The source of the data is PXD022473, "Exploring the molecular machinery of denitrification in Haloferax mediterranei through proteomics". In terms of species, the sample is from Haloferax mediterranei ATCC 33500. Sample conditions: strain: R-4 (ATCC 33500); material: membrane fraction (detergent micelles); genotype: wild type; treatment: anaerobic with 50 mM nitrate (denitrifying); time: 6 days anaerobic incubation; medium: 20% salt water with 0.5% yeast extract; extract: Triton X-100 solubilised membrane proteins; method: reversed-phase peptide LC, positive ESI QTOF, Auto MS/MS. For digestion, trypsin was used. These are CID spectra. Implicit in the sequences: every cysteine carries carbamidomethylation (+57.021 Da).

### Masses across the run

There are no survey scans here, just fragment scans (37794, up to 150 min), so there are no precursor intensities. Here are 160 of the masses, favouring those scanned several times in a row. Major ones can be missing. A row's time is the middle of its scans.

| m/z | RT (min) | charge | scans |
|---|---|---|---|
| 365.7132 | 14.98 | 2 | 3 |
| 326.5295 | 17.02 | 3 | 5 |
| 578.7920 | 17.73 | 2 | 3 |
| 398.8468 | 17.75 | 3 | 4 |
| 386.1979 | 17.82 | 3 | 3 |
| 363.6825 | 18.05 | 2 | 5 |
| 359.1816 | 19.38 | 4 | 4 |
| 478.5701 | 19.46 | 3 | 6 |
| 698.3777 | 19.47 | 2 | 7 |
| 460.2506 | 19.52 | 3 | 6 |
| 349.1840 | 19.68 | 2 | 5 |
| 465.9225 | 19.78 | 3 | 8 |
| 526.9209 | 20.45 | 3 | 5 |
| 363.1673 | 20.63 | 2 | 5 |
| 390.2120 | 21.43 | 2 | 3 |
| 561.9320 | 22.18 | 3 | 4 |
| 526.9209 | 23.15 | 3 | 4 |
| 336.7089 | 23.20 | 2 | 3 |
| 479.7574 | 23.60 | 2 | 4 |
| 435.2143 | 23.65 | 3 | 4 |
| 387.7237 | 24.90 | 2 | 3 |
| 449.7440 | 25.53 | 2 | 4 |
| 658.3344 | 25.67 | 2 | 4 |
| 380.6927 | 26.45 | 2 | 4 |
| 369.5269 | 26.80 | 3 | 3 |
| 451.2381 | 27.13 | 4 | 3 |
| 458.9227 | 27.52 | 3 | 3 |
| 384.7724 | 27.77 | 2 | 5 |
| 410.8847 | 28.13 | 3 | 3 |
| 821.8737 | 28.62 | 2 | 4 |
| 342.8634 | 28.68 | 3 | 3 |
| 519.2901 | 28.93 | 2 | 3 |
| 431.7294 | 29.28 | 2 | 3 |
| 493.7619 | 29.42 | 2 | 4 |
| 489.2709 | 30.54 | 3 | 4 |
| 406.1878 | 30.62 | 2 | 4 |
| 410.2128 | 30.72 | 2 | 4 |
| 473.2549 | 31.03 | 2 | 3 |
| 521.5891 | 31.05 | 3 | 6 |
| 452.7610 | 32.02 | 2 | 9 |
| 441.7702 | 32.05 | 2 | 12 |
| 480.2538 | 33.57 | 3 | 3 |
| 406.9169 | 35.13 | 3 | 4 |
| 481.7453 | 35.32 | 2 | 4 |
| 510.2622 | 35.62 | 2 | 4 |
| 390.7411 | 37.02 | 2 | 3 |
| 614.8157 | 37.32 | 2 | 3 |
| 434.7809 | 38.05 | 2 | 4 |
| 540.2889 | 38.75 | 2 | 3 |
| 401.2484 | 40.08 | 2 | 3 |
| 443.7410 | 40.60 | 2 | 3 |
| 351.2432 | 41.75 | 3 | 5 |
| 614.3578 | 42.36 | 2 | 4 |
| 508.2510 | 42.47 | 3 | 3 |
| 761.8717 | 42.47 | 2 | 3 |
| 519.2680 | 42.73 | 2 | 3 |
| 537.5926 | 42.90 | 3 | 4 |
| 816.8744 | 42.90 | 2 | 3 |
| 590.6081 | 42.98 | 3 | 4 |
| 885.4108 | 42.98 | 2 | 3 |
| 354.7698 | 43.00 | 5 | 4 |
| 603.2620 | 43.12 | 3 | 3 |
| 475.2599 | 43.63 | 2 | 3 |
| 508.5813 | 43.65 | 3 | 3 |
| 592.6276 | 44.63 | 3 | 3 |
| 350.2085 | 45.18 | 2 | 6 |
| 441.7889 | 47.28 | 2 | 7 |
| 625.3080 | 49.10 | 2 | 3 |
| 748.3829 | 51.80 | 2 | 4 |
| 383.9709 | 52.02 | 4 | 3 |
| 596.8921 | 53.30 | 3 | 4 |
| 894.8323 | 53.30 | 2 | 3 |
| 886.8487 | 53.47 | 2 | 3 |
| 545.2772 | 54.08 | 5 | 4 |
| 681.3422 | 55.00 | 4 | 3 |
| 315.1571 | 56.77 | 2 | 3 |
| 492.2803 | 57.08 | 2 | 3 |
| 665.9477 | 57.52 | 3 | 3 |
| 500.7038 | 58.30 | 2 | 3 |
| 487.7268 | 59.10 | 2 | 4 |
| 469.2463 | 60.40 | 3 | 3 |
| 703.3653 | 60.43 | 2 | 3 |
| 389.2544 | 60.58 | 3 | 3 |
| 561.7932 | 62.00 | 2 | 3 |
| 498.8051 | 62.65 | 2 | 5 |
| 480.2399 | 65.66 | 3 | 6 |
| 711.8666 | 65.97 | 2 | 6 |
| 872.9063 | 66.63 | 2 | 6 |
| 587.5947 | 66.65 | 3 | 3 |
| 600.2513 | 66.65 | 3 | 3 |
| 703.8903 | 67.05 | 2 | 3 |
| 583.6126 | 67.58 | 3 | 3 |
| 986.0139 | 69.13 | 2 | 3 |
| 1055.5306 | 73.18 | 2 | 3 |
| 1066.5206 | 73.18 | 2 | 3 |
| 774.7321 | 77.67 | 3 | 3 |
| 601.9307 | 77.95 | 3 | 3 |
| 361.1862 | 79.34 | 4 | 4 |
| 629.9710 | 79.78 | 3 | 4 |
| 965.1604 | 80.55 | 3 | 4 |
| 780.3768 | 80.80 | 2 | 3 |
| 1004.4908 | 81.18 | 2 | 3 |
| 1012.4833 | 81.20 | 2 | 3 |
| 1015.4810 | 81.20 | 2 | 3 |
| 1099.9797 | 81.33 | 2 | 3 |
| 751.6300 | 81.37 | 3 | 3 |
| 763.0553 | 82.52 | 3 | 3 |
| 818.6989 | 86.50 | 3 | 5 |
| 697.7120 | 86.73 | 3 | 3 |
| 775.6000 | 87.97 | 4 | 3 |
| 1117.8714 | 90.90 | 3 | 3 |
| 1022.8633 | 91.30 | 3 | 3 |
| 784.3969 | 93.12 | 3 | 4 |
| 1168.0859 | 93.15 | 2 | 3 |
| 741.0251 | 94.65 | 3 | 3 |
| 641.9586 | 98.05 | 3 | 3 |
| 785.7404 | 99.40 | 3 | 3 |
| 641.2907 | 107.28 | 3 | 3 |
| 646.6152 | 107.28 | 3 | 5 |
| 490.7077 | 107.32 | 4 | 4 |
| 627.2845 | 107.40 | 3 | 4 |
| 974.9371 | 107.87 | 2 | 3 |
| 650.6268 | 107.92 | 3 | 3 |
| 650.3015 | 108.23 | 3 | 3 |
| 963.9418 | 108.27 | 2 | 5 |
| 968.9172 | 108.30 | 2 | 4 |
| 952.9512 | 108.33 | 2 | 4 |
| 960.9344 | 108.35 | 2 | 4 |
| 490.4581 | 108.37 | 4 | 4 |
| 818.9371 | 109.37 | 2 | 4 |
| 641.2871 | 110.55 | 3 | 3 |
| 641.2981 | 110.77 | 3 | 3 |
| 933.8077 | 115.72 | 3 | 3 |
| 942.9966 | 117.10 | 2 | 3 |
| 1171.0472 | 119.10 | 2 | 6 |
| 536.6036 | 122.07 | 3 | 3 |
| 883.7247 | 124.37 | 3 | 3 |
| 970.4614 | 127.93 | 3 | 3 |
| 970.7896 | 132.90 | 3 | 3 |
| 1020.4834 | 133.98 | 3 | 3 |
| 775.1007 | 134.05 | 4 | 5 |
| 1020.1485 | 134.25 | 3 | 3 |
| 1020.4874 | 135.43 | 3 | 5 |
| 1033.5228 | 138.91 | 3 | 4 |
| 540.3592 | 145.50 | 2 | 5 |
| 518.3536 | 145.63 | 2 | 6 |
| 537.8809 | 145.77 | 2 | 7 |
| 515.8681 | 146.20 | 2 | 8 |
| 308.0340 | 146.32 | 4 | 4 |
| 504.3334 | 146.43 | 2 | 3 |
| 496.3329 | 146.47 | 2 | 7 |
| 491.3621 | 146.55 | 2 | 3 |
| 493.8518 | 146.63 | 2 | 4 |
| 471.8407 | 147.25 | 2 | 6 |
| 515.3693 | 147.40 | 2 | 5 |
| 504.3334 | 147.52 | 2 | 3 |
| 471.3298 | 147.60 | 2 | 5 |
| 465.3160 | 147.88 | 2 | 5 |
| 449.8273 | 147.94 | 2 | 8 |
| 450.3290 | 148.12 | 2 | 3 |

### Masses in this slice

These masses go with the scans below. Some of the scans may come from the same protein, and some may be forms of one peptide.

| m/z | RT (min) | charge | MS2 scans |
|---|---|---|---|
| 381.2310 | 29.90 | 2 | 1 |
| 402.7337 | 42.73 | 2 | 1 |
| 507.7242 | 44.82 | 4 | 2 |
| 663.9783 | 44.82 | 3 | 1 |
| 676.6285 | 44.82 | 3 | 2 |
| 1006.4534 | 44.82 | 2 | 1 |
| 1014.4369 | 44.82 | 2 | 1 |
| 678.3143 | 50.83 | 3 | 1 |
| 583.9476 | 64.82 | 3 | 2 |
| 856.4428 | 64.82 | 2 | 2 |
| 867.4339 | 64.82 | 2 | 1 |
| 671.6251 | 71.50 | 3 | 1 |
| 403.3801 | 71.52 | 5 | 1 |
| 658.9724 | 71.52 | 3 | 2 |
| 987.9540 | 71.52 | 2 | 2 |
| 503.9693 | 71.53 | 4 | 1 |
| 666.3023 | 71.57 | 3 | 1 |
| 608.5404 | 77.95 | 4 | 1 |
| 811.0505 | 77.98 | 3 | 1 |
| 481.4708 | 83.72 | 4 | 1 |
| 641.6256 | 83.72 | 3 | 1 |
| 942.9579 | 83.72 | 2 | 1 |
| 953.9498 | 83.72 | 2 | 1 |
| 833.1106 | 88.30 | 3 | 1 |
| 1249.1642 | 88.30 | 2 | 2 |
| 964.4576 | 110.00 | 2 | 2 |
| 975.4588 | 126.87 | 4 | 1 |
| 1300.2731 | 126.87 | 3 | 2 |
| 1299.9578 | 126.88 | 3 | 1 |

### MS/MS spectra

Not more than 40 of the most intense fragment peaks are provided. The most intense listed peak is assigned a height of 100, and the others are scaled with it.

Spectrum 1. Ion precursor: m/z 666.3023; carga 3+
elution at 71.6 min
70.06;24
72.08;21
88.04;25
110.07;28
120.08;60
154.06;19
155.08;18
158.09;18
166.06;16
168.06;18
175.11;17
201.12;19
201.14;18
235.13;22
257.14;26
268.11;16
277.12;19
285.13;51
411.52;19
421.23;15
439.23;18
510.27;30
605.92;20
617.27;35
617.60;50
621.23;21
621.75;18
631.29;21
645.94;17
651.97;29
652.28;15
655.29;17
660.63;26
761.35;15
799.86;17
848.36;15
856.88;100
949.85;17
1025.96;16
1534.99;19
Identified fragments: -
Potential peptides: no peptide assigned

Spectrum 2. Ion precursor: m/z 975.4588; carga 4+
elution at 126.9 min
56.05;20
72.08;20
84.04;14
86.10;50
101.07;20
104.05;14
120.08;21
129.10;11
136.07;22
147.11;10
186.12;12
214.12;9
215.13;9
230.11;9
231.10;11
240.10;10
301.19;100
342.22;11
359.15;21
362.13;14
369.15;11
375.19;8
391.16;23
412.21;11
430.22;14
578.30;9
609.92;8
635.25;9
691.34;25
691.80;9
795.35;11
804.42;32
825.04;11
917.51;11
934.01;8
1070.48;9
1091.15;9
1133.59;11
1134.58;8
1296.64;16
Identified fragments: 147.11 (y1), 301.19 (y3), 430.22 (y4), 691.34 (y6), 804.42 (y7), 917.51 (y8), 1133.59 (y10), 1296.64 (y11), 369.15 (b4), 795.35 (b8), 1070.48 (b10), 129.10 (y1-18), 186.12 (y2-18), 412.21 (y4-18), 691.80 (b13-18(2+)), 231.10 (int TE), 359.15 (int TEQ), 391.16 (int DFQ), 72.08 (imm(V)), 86.10 (imm(L/I)), 101.07 (imm(Q)), 104.05 (imm(M)), 120.08 (imm(F)), 136.07 (imm(Y))
Potential peptides:
1. GSHSPTLDFQNDTSGEVAK[+43.0058]VTEQMYDTLINFEPGK (35%)

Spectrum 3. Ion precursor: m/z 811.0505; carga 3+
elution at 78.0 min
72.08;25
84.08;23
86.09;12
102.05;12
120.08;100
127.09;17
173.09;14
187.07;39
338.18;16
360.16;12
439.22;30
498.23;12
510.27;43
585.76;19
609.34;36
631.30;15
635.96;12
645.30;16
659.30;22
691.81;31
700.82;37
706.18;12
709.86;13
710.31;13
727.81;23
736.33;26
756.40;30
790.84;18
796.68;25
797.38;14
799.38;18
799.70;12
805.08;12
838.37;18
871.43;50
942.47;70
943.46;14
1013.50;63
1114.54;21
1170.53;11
Identified fragments: 338.18 (y2), 439.22 (y3), 510.27 (y4), 609.34 (y5), 756.40 (y6), 871.43 (y7), 942.47 (y8), 1013.50 (y9), 1114.54 (y10), 631.30 (y11(2+)), 187.07 (b2), 1170.53 (b10), 585.76 (b10(2+)), 659.30 (b11(2+)), 838.37 (b15(2+)), 700.82 (b12-18(2+)), 736.33 (b13-18(2+)), 102.05 (a1), 173.09 (int TA), 72.08 (imm(V)), 120.08 (imm(F))
Potential peptides:
1. EGVK[+43.0058]FHNGEEFTAADFVATYR (80%)

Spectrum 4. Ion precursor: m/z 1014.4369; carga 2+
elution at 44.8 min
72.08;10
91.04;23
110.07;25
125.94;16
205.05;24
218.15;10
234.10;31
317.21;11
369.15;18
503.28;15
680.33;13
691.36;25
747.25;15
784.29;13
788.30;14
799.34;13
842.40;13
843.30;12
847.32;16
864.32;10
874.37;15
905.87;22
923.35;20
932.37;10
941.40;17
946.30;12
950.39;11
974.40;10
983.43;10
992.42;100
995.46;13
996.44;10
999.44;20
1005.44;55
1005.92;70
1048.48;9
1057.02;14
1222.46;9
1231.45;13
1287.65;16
Identified fragments: 218.15 (y2), 317.21 (y3), 503.28 (y5), 691.36 (y7), 1048.48 (y10), 369.15 (b4), 680.33 (b7), 1222.46 (b11), 905.87 (b17(2+)), 941.40 (b18(2+)), 847.32 (b16-18(2+)), 932.37 (b18-18(2+)), 1005.44 (precursor-18(2+)), 1005.92 (precursor-17(2+)), 72.08 (imm(V)), 110.07 (imm(H))
Potential peptides:
1. GSHSPTLDFQNDTSGEVAK, carrying a calcium ion in place of two protons (+37.947 Da) at an undetermined site (90%)

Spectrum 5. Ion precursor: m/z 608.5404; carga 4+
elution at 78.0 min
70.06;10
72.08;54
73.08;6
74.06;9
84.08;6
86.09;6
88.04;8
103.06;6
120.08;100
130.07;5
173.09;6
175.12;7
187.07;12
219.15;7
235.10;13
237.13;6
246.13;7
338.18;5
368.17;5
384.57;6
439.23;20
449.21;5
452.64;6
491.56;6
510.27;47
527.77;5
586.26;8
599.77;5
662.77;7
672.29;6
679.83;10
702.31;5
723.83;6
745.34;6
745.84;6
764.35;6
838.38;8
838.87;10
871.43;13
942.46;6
Identified fragments: 175.12 (y1), 338.18 (y2), 439.23 (y3), 510.27 (y4), 871.43 (y7), 942.46 (y8), 187.07 (b2), 745.34 (b13(2+)), 838.38 (b15(2+)), 173.09 (int TA), 72.08 (imm(V)), 74.06 (imm(T)), 88.04 (imm(D)), 120.08 (imm(F)), 73.08 (imm(V) iso1), 745.84 (b13(2+) iso1), 838.87 (b15(2+) iso1)
Potential peptides:
1. EGVK[+43.0058]FHNGEEFTAADFVATYR (20%)
2. [+43.0058]-EGVKFHNGEEFTAADFVATYR (5%)
Localization is not certain.

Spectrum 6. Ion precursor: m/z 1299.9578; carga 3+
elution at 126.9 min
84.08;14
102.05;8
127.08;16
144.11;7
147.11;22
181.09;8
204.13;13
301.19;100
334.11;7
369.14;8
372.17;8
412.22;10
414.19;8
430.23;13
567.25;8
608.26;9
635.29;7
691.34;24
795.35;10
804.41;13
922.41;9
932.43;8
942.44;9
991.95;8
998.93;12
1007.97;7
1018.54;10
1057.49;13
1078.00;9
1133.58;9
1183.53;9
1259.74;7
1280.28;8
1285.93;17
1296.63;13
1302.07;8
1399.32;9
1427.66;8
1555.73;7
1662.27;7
Identified fragments: -
Potential peptides: no reliable match

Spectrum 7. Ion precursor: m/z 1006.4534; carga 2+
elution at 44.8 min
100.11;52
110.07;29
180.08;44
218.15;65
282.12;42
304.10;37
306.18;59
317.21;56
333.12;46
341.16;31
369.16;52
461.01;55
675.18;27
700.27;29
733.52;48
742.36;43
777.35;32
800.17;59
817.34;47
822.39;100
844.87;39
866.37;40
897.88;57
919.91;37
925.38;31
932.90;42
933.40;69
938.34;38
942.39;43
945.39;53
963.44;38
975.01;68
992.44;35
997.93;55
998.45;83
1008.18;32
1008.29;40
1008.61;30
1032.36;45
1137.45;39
Identified fragments: -
Potential peptides: unknown

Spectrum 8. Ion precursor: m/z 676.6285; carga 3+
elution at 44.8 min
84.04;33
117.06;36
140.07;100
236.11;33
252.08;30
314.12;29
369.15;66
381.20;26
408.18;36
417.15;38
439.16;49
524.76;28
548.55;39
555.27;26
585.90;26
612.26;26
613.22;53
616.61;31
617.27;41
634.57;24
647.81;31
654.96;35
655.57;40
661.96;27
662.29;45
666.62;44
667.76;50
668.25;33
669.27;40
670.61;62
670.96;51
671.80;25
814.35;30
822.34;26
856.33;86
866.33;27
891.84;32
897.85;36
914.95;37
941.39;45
Identified fragments: -
Potential peptides: unknown

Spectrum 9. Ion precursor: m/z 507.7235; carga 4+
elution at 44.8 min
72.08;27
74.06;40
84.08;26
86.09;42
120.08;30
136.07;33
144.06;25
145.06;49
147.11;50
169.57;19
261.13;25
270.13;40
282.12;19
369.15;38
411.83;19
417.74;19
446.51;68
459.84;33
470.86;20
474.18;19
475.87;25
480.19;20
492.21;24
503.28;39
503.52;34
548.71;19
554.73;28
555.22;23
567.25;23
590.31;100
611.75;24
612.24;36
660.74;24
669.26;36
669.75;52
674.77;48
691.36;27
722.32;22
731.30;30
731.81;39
The same neutral mass as scan 4, in a different charge state and at about the same time. Recurring here: scan 4's b4, y5 and y7.
Identified fragments: 147.11 (y1), 503.28 (y5), 590.31 (y6), 691.36 (y7), 674.77 (y12(2+)), 731.30 (y13(2+)), 282.12 (b3), 369.15 (b4), 567.25 (b6), 554.73 (b10(2+)), 611.75 (b11(2+)), 669.26 (b12(2+)), 722.32 (y13-18(2+)), 660.74 (b12-17(2+)), 72.08 (imm(V)), 86.09 (imm(L/I)), 120.08 (imm(F))
Potential peptides:
1. GSHSPTLDFQNDTSGEVAK with a calcium ion in place of two protons (+37.947 Da); the site is not settled (90%)

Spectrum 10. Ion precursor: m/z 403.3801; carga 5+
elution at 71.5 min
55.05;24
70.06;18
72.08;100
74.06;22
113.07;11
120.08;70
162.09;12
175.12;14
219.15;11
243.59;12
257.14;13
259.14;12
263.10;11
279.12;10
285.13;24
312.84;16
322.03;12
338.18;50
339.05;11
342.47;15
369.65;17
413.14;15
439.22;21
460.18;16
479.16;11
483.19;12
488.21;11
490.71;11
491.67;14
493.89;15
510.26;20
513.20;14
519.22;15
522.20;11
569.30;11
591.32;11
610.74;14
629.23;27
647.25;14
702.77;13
Identified fragments: 175.12 (y1), 338.18 (y2), 439.22 (y3), 510.26 (y4), 490.71 (y8(2+)), 285.13 (b2), 629.23 (b11(2+)), 702.77 (b12(2+)), 591.32 (y5-18), 257.14 (a2), 72.08 (imm(V)), 74.06 (imm(T)), 120.08 (imm(F))
Potential peptides:
1. FHNGEEFTAADFVATYR, carrying a potassium ion in place of a proton (+37.956 Da) at an undetermined site (90%)

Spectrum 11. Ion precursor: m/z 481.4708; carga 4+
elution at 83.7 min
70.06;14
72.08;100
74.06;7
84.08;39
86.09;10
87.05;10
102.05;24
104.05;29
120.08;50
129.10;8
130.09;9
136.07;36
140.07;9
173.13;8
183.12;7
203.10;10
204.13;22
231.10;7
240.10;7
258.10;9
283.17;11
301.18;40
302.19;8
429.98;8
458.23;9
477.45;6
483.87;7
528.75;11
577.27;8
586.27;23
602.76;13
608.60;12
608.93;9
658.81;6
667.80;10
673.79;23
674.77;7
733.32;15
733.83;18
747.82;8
Identified fragments: 74.06 (y1(2+)), 204.13 (y2), 301.18 (y3), 586.27 (y10(2+)), 667.80 (y11(2+)), 733.32 (y12(2+)), 458.23 (b4), 129.10 (y1-18), 130.09 (y1-17), 283.17 (y3-18), 577.27 (y10-18(2+)), 658.81 (y11-18(2+)), 183.12 (b2-18), 173.13 (a2), 203.10 (int TE-28), 231.10 (int TE), 70.06 (imm(P)), 72.08 (imm(V)), 84.08 (imm(K-17)), 86.09 (imm(L/I)), 87.05 (imm(N)), 102.05 (imm(E)), 104.05 (imm(M)), 120.08 (imm(F)), 136.07 (imm(Y)), 733.83 (y12(2+) iso1)
Potential peptides:
1. VTEQMYDTLINFEPGK plus a calcium ion in place of two protons (+37.947 Da), site not determined (40%)

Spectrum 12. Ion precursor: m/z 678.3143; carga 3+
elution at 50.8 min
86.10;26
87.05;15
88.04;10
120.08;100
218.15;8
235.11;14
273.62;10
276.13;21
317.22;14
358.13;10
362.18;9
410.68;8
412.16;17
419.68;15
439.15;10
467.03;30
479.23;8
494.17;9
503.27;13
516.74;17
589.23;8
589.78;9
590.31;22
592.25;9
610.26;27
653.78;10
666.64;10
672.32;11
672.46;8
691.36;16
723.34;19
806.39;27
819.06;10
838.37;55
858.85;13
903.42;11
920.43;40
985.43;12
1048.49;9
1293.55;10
Compared with scan 9, this peptide measures about 5.06 Da heavier. Recurring here: scan 9's y5, y6 and y7.
Identified fragments: 218.15 (y2), 317.22 (y3), 503.27 (y5), 590.31 (y6), 691.36 (y7), 806.39 (y8), 920.43 (y9), 1048.49 (y10), 412.16 (b4), 610.26 (b6), 723.34 (b7), 362.18 (b7(2+)), 838.37 (b8), 419.68 (b8(2+)), 985.43 (b9), 858.85 (b16(2+)), 903.42 (y9-17), 589.78 (y11-17(2+)), 1293.55 (y12-17), 592.25 (b6-18), 410.68 (b8-18(2+)), 672.32 (precursor-18(3+)), 276.13 (int FQ), 86.10 (imm(L/I)), 87.05 (imm(N)), 88.04 (imm(D)), 120.08 (imm(F))
Potential peptides:
1. [+43.0058]-GSHSPTLDFQNDTSGEVAK (80%)

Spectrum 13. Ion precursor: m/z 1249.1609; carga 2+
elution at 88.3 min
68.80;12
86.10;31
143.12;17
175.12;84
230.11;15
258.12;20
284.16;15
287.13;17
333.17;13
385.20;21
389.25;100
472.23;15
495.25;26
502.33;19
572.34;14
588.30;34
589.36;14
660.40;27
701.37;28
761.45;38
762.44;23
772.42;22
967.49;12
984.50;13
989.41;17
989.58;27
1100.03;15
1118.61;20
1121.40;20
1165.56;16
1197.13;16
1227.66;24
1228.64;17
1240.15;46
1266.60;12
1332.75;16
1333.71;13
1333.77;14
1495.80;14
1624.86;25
Identified fragments: 175.12 (y1), 389.25 (y3), 502.33 (y4), 589.36 (y5), 660.40 (y6), 761.45 (y7), 989.58 (y9), 1118.61 (y10), 1332.75 (y12), 1495.80 (y13), 1624.86 (y14), 588.30 (b6), 701.37 (b7), 772.42 (b8), 1165.56 (b11), 1266.60 (b12), 572.34 (y5-17), 1197.13 (y22-17(2+)), 284.16 (b3-18), 385.20 (b4-18), 984.50 (b10-18), 1240.15 (precursor-18(2+)), 287.13 (int TQG), 86.10 (imm(L/I))
Potential peptides:
1. STLTQGLATEYTLEGK[+43.0058]TASITLR (90%)

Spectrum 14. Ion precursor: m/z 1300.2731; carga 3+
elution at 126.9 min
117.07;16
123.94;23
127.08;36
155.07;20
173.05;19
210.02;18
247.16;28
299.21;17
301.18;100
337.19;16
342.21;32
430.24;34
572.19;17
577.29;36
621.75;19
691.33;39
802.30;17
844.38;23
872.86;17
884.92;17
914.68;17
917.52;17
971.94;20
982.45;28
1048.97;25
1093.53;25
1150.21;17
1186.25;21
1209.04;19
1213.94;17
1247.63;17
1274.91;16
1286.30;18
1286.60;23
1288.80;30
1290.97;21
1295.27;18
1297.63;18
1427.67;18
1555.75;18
Identified fragments: 301.18 (y3), 430.24 (y4), 577.29 (y5), 691.33 (y6), 917.52 (y8), 1427.67 (y12), 1555.75 (y13), 884.92 (y15-17(2+)), 1048.97 (b20-17(2+)), 117.07 (a2), 342.21 (int VAK[+43.0058])
Potential peptides:
1. GSHSPTLDFQNDTSGEVAK[+43.0058]VTEQMYDTLINFEPGK (35%)

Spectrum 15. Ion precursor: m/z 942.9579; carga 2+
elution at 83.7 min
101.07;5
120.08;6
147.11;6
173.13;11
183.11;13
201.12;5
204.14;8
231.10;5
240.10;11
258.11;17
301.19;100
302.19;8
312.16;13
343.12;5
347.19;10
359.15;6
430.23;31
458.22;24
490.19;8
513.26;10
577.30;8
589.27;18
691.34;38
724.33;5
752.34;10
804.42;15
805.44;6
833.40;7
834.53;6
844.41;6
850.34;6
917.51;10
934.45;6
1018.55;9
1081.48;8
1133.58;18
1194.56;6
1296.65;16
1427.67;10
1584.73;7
Identified fragments: 147.11 (y1), 204.14 (y2), 301.19 (y3), 430.23 (y4), 577.30 (y5), 691.34 (y6), 804.42 (y7), 917.51 (y8), 1018.55 (y9), 1133.58 (y10), 1296.65 (y11), 1427.67 (y12), 201.12 (b2), 458.22 (b4), 589.27 (b5), 752.34 (b6), 1081.48 (b9), 1194.56 (b10), 1584.73 (b13), 183.11 (b2-18), 312.16 (b3-18), 850.34 (b7-17), 173.13 (a2), 724.33 (a6), 934.45 (precursor-17(2+)), 231.10 (int TE), 240.10 (int EQ-18), 258.11 (int EQ), 359.15 (int TEQ), 490.19 (int TEQM), 120.08 (imm(F))
Potential peptides:
1. VTEQMYDTLINFEPGK (99%)

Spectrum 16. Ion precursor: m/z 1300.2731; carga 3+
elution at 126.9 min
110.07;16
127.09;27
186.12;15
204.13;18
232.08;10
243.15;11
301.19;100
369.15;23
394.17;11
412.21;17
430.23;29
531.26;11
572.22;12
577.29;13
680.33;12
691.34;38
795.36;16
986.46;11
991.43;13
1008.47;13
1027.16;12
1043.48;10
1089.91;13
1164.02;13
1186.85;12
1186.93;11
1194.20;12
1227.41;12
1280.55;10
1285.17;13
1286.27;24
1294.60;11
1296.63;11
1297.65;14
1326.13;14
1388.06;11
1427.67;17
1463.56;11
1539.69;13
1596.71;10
Identified fragments: 204.13 (y2), 301.19 (y3), 430.23 (y4), 577.29 (y5), 691.34 (y6), 1296.63 (y11), 1427.67 (y12), 369.15 (b4), 680.33 (b7), 795.36 (b8), 186.12 (y2-18), 412.21 (y4-18), 1164.02 (b22-17(2+)), 1539.69 (b28-17(2+)), 1294.60 (precursor-17(3+)), 110.07 (imm(H))
Potential peptides:
1. GSHSPTLDFQNDTSGEVAK[+43.0058]VTEQMYDTLINFEPGK (35%)

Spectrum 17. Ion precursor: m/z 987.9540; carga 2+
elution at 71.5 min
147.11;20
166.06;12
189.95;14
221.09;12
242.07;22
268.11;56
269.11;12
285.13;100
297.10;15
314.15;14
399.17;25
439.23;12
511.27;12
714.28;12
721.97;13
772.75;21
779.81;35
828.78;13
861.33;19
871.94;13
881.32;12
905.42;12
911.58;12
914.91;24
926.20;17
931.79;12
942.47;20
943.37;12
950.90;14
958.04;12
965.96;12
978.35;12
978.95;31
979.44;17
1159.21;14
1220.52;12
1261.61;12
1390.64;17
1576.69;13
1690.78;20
Identified fragments: 439.23 (y3), 942.47 (y8), 1261.61 (y11), 1390.64 (y12), 1576.69 (y14), 1690.78 (y15), 285.13 (b2), 399.17 (b3), 714.28 (b6), 861.33 (b7), 905.42 (y16-18(2+)), 978.95 (precursor-18(2+)), 979.44 (precursor-17(2+))
Potential peptides:
1. FHNGEEFTAADFVATYR (90%)

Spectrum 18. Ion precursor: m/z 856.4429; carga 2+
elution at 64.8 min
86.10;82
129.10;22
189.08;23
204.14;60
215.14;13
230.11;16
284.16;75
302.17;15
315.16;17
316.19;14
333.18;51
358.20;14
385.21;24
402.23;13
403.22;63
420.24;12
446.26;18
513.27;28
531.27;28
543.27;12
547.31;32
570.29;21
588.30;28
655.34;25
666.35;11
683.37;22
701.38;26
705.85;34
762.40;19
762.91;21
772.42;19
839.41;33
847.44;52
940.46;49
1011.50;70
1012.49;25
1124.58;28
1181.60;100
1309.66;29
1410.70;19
Against scan 13, the neutral mass is about 785.44 Da lighter. Recurring here: that scan's b6, b7 and b8. Moved by the same mass: scan 13's y9 to 204.14 (y2 here), y10 to 333.18 (y3 here), y12 to 547.31 (y5 here).
Identified fragments: 204.14 (y2), 333.18 (y3), 446.26 (y4), 547.31 (y5), 839.41 (y7), 940.46 (y8), 1011.50 (y9), 1124.58 (y10), 1181.60 (y11), 1309.66 (y12), 655.34 (y12(2+)), 1410.70 (y13), 705.85 (y13(2+)), 762.40 (y14(2+)), 189.08 (b2), 302.17 (b3), 403.22 (b4), 531.27 (b5), 588.30 (b6), 701.38 (b7), 772.42 (b8), 129.10 (y1-18), 315.16 (y3-18), 284.16 (b3-18), 385.21 (b4-18), 513.27 (b5-18), 570.29 (b6-18), 683.37 (b7-18), 847.44 (precursor-18(2+)), 230.11 (int TQ), 86.10 (imm(L/I)), 762.91 (y14(2+) iso1)
Potential peptides:
1. STLTQGLATEYTLEGK (99%)

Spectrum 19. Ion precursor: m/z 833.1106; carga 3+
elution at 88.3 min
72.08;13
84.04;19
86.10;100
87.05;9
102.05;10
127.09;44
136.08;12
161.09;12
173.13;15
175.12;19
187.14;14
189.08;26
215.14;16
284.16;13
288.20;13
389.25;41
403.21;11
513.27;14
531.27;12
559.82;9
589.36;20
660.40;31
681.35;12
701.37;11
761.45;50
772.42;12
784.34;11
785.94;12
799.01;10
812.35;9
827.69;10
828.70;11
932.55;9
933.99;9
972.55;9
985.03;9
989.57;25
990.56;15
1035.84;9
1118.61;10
The same neutral mass as scan 13, in a different charge state and at about the same time. Shared peaks include scan 13's b8, y1, y3, y5, y6, y7, y9 and y10.
Identified fragments: 175.12 (y1), 288.20 (y2), 389.25 (y3), 589.36 (y5), 660.40 (y6), 761.45 (y7), 932.55 (y8), 989.57 (y9), 1118.61 (y10), 559.82 (y10(2+)), 189.08 (b2), 403.21 (b4), 531.27 (b5), 772.42 (b8), 972.55 (y9-17), 284.16 (b3-18), 513.27 (b5-18), 161.09 (a2), 215.14 (int TL), 84.04 (imm(E-18)), 86.10 (imm(L/I)), 102.05 (imm(E)), 136.08 (imm(Y))
Potential peptides:
1. STLTQGLATEYTLEGK[+43.0058]TASITLR (90%)

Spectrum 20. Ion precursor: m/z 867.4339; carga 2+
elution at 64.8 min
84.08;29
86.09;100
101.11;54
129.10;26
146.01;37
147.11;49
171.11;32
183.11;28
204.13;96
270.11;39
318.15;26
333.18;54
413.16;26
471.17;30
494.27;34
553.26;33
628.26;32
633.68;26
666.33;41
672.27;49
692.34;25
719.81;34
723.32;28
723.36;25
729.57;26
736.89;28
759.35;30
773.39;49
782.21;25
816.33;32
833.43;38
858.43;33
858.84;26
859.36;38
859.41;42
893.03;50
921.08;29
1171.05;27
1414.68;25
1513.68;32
Identified fragments: -
Potential peptides: no reliable match

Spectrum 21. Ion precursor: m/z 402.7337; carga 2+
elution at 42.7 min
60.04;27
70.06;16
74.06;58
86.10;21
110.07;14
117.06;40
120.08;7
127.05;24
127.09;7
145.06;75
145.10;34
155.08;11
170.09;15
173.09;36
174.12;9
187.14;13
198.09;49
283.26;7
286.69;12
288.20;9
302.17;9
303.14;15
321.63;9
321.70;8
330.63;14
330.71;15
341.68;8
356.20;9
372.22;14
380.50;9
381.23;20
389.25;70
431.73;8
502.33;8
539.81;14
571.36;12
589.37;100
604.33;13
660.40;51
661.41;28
Compared with scan 13, the neutral mass is about 1692.85 Da lighter. Recurring here: that scan's y3, y4, y5 and y6.
Identified fragments: 288.20 (y2), 389.25 (y3), 502.33 (y4), 589.37 (y5), 660.40 (y6), 330.71 (y6(2+)), 145.06 (b1), 303.14 (b3), 372.22 (y3-17), 571.36 (y5-18), 321.70 (y6-18(2+)), 198.09 (b2-18), 117.06 (a1), 60.04 (imm(S)), 74.06 (imm(T)), 86.10 (imm(L/I))
Potential peptides:
1. [+43.0058]-TASITLR (90%)

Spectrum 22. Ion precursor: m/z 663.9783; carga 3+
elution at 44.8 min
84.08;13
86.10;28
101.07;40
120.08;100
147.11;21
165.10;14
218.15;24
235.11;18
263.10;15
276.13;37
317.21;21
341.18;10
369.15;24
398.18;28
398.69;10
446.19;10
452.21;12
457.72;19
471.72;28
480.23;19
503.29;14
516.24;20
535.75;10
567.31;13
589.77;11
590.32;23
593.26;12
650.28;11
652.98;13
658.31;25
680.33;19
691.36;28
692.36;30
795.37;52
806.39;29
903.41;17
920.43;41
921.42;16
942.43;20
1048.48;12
Against scan 4, the neutral mass is about 37.95 Da lighter. Recurring here: that scan's b4, b7, y2, y3, y5, y7 and y10.
Identified fragments: 147.11 (y1), 218.15 (y2), 317.21 (y3), 503.29 (y5), 590.32 (y6), 691.36 (y7), 806.39 (y8), 920.43 (y9), 1048.48 (y10), 369.15 (b4), 680.33 (b7), 795.37 (b8), 398.18 (b8(2+)), 942.43 (b9), 471.72 (b9(2+)), 535.75 (b10(2+)), 650.28 (b12(2+)), 903.41 (y9-17), 452.21 (y9-17(2+)), 516.24 (y10-17(2+)), 589.77 (y11-17(2+)), 658.31 (precursor-17(3+)), 235.11 (int DF-28), 263.10 (int DF), 276.13 (int FQ), 84.08 (imm(K-17)), 86.10 (imm(L/I)), 101.07 (imm(Q)), 120.08 (imm(F))
Potential peptides:
1. GSHSPTLDFQNDTSGEVAK (99%)

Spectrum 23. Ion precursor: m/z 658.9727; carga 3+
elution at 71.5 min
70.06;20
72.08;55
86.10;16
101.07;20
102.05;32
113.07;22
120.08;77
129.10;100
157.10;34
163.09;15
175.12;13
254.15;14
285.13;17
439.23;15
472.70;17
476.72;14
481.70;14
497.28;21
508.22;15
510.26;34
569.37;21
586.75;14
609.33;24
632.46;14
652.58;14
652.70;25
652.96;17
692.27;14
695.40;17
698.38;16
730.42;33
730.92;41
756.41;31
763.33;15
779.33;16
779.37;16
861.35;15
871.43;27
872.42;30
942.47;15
The same neutral mass as scan 17, in a different charge state and at about the same time. Shared peaks include that scan's b2, b7, y3 and y8.
Identified fragments: 175.12 (y1), 439.23 (y3), 510.26 (y4), 609.33 (y5), 756.41 (y6), 871.43 (y7), 942.47 (y8), 285.13 (b2), 861.35 (b7), 481.70 (b8(2+)), 472.70 (b8-18(2+)), 508.22 (b9-18(2+)), 652.96 (precursor-18(3+)), 72.08 (imm(V)), 102.05 (imm(E)), 120.08 (imm(F))
Potential peptides:
1. FHNGEEFTAADFVATYR (99%)

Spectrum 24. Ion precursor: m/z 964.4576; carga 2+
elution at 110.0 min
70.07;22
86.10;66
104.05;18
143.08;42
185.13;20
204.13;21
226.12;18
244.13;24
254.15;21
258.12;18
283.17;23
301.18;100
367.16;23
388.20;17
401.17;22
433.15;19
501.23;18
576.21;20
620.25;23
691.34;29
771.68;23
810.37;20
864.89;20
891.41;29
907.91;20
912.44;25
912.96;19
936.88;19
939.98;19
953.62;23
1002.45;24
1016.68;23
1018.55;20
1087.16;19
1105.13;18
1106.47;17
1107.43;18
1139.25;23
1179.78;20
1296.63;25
Identified fragments: 204.13 (y2), 301.18 (y3), 691.34 (y6), 1018.55 (y9), 1296.63 (y11), 143.08 (b1), 244.13 (b2), 501.23 (b4), 226.12 (b2-18), 1106.47 (b9-18), 70.07 (imm(P)), 86.10 (imm(L/I)), 104.05 (imm(M))
Potential peptides:
1. [+43.0058]-VTEQMYDTLINFEPGK (40%)

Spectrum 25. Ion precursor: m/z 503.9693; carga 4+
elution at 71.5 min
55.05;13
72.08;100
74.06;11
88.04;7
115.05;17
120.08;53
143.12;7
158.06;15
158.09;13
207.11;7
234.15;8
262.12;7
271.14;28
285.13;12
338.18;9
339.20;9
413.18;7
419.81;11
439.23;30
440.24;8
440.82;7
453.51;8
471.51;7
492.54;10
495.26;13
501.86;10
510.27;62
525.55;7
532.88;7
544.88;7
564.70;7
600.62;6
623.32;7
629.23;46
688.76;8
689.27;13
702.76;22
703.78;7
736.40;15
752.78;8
Identified fragments: 338.18 (y2), 439.23 (y3), 510.27 (y4), 285.13 (b2), 629.23 (b11(2+)), 702.76 (b12(2+)), 158.09 (y1-17), 72.08 (imm(V)), 74.06 (imm(T)), 120.08 (imm(F))
Potential peptides:
1. FHNGEEFTAADFVATYR plus a calcium ion in place of two protons (+37.947 Da), site not determined (40%)

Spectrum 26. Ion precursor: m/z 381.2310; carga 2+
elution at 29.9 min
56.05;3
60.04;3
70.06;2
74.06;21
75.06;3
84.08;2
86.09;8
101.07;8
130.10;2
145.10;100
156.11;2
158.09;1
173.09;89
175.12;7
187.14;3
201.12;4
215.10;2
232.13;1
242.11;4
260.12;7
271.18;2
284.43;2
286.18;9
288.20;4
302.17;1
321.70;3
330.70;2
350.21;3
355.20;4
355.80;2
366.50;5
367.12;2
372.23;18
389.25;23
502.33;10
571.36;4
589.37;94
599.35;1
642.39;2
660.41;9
Against scan 21, the neutral mass is about 43.01 Da lighter. Shared peaks include scan 21's y2, y3, y4, y5, y6 and y6(2+). Moved by the same mass: that scan's b3 to 260.12.
Identified fragments: 175.12 (y1), 288.20 (y2), 389.25 (y3), 502.33 (y4), 589.37 (y5), 660.41 (y6), 330.70 (y6(2+)), 173.09 (b2), 260.12 (b3), 271.18 (y2-17), 571.36 (y5-18), 286.18 (y5-18(2+)), 642.39 (y6-18), 321.70 (y6-18(2+)), 242.11 (b3-18), 355.20 (b4-18), 74.06 (a1), 145.10 (a2), 232.13 (a3), 372.23 (precursor-18(2+)), 201.12 (int SI), 302.17 (int SIT), 60.04 (imm(S)), 86.09 (imm(L/I)), 75.06 (a1 iso1)
Potential peptides:
1. TASITLR (99%)

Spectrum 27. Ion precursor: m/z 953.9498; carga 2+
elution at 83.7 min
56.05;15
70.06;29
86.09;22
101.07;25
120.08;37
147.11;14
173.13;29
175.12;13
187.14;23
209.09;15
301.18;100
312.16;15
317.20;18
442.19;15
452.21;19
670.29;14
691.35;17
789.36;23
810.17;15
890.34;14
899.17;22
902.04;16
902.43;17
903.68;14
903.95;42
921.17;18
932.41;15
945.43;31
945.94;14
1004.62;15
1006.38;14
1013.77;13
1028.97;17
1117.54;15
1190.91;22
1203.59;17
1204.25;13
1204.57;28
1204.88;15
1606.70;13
Identified fragments: -
Potential peptides: none found

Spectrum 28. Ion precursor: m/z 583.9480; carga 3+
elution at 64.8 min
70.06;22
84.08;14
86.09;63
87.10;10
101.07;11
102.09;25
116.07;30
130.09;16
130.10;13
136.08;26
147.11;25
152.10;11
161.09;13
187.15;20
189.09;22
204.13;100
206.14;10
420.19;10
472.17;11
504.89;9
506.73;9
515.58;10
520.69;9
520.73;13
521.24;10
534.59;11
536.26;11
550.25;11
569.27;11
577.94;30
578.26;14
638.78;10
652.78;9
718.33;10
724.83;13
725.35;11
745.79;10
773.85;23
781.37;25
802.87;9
Identified fragments: -
Potential peptides: unknown

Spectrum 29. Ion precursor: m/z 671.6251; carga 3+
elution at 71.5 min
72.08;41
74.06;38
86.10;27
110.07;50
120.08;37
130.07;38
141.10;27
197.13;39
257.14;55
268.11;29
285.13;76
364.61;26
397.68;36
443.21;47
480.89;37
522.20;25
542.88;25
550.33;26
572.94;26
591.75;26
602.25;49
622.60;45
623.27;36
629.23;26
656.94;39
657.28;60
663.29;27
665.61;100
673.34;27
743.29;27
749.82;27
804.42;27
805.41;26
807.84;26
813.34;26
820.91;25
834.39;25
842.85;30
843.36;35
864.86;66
Identified fragments: -
Potential peptides: unidentified

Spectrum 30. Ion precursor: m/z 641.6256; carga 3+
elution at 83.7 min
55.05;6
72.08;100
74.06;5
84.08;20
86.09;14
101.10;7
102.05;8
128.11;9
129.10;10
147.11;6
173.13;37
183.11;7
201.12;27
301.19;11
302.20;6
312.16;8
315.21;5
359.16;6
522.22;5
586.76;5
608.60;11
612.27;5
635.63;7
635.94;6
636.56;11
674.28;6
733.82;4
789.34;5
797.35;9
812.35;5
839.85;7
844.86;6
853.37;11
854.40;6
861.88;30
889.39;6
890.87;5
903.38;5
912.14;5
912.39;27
Identified fragments: 147.11 (y1), 74.06 (y1(2+)), 301.19 (y3), 797.35 (y13(2+)), 861.88 (y14(2+)), 608.60 (y15(3+)), 201.12 (b2), 853.37 (y14-17(2+)), 183.11 (b2-18), 312.16 (b3-18), 173.13 (a2), 635.94 (precursor-17(3+)), 359.16 (int TEQ), 72.08 (imm(V)), 84.08 (imm(K-17))
Potential peptides:
1. VTEQMYDTLINFEPGK and a potassium ion in place of a proton (+37.956 Da), position not fixed by the fragments (25%)

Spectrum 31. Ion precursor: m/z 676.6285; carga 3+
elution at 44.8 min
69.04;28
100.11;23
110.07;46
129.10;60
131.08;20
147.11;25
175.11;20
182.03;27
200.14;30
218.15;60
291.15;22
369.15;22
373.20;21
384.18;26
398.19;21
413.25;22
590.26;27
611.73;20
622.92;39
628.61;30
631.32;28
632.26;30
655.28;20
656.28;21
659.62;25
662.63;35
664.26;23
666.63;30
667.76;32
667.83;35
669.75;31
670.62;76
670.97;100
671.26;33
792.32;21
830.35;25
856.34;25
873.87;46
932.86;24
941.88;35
Identified fragments: 147.11 (y1), 218.15 (y2), 830.35 (y15(2+)), 873.87 (y16(2+)), 369.15 (b4), 398.19 (b8(2+)), 856.34 (b16(2+)), 200.14 (y2-18), 932.86 (b18-17(2+)), 670.62 (precursor-18(3+)), 110.07 (imm(H))
Potential peptides:
1. GSHSPTLDFQNDTSGEVAK with a potassium ion in place of a proton (+37.956 Da) (unlocalised) (40%)

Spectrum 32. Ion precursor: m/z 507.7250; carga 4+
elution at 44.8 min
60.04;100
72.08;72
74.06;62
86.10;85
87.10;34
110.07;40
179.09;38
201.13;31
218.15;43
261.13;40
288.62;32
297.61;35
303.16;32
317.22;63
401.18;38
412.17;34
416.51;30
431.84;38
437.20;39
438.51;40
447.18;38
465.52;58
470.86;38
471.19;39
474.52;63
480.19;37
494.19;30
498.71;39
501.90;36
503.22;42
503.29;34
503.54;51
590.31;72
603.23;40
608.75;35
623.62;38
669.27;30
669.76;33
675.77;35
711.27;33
Identified fragments: 218.15 (y2), 317.22 (y3), 590.31 (y6), 201.13 (y2-17), 608.75 (y11-17(2+)), 711.27 (b13-17(2+)), 503.22 (precursor-18(4+)), 60.04 (imm(S)), 72.08 (imm(V)), 86.10 (imm(L/I)), 110.07 (imm(H))
Potential peptides:
1. GSHSPTLDFQNDTSGEVAK with a potassium ion in place of a proton (+37.956 Da); the site is not settled (40%)

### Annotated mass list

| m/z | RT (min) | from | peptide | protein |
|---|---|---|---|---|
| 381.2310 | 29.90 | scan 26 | TASITLR | oppA |
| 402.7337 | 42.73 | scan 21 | [+43.0058]-TASITLR | oppA |
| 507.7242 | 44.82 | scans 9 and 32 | GSHSPTLDFQNDTSGEVAK, carrying a calcium ion in place of two protons (+37.947 Da) at an undetermined site | oppA |
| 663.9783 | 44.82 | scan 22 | GSHSPTLDFQNDTSGEVAK | oppA |
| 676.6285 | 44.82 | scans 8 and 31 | GSHSPTLDFQNDTSGEVAK, carrying a potassium ion in place of a proton (+37.956 Da) at an undetermined site (only a guess) | oppA, if the peptide is right |
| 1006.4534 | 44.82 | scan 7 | unlabelled | - |
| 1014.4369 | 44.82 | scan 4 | GSHSPTLDFQNDTSGEVAK with a calcium ion in place of two protons (+37.947 Da); the site is not settled | oppA |
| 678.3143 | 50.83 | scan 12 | [+43.0058]-GSHSPTLDFQNDTSGEVAK (uncertain) | oppA, if the peptide is right |
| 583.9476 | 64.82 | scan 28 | unlabelled | - |
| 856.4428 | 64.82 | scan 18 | STLTQGLATEYTLEGK | oppA |
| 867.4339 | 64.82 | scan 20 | unlabelled | - |
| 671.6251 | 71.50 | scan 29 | unlabelled | - |
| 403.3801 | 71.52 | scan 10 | FHNGEEFTAADFVATYR + a potassium ion in place of a proton (+37.956 Da) (site open) | oppA |
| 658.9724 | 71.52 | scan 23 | FHNGEEFTAADFVATYR | oppA |
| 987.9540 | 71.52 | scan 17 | FHNGEEFTAADFVATYR | oppA |
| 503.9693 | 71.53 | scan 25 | FHNGEEFTAADFVATYR with a calcium ion in place of two protons (+37.947 Da) (unlocalised) (only a guess) | oppA, if the peptide is right |
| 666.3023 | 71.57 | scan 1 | unlabelled | - |
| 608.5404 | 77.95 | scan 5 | EGVK[+43.0058]FHNGEEFTAADFVATYR (only a guess) | oppA, if the peptide is right |
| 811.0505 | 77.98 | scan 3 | EGVK[+43.0058]FHNGEEFTAADFVATYR (uncertain) | oppA, if the peptide is right |
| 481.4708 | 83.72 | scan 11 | VTEQMYDTLINFEPGK with a calcium ion in place of two protons (+37.947 Da) (unlocalised) (only a guess) | oppA, if the peptide is right |
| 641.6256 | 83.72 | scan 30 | VTEQMYDTLINFEPGK with a potassium ion in place of a proton (+37.956 Da); the site is not settled (only a guess) | oppA, if the peptide is right |
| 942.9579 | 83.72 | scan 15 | VTEQMYDTLINFEPGK | oppA |
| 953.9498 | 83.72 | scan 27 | unlabelled | - |
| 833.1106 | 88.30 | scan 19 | STLTQGLATEYTLEGK[+43.0058]TASITLR | oppA |
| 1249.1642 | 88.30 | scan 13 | STLTQGLATEYTLEGK[+43.0058]TASITLR | oppA |
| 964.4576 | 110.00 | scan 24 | [+43.0058]-VTEQMYDTLINFEPGK (only a guess) | oppA, if the peptide is right |
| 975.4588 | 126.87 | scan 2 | GSHSPTLDFQNDTSGEVAK[+43.0058]VTEQMYDTLINFEPGK (only a guess) | oppA, if the peptide is right |
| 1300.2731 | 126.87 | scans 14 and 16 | GSHSPTLDFQNDTSGEVAK[+43.0058]VTEQMYDTLINFEPGK (only a guess) | oppA, if the peptide is right |
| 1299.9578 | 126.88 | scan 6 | unlabelled | - |

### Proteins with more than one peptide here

- Scans 4, 9, 10, 13, 15, 17, 18, 19, 21, 22, 23 and 26: 6 peptides of ABC transporter substrate-binding protein (oppA, I3R270). These scans cover residues 69-126 and 131-147 of its 572 residues. Scans 2, 3, 5, 11, 12, 14, 16, 24, 25, 30, 31 and 32 may belong here too.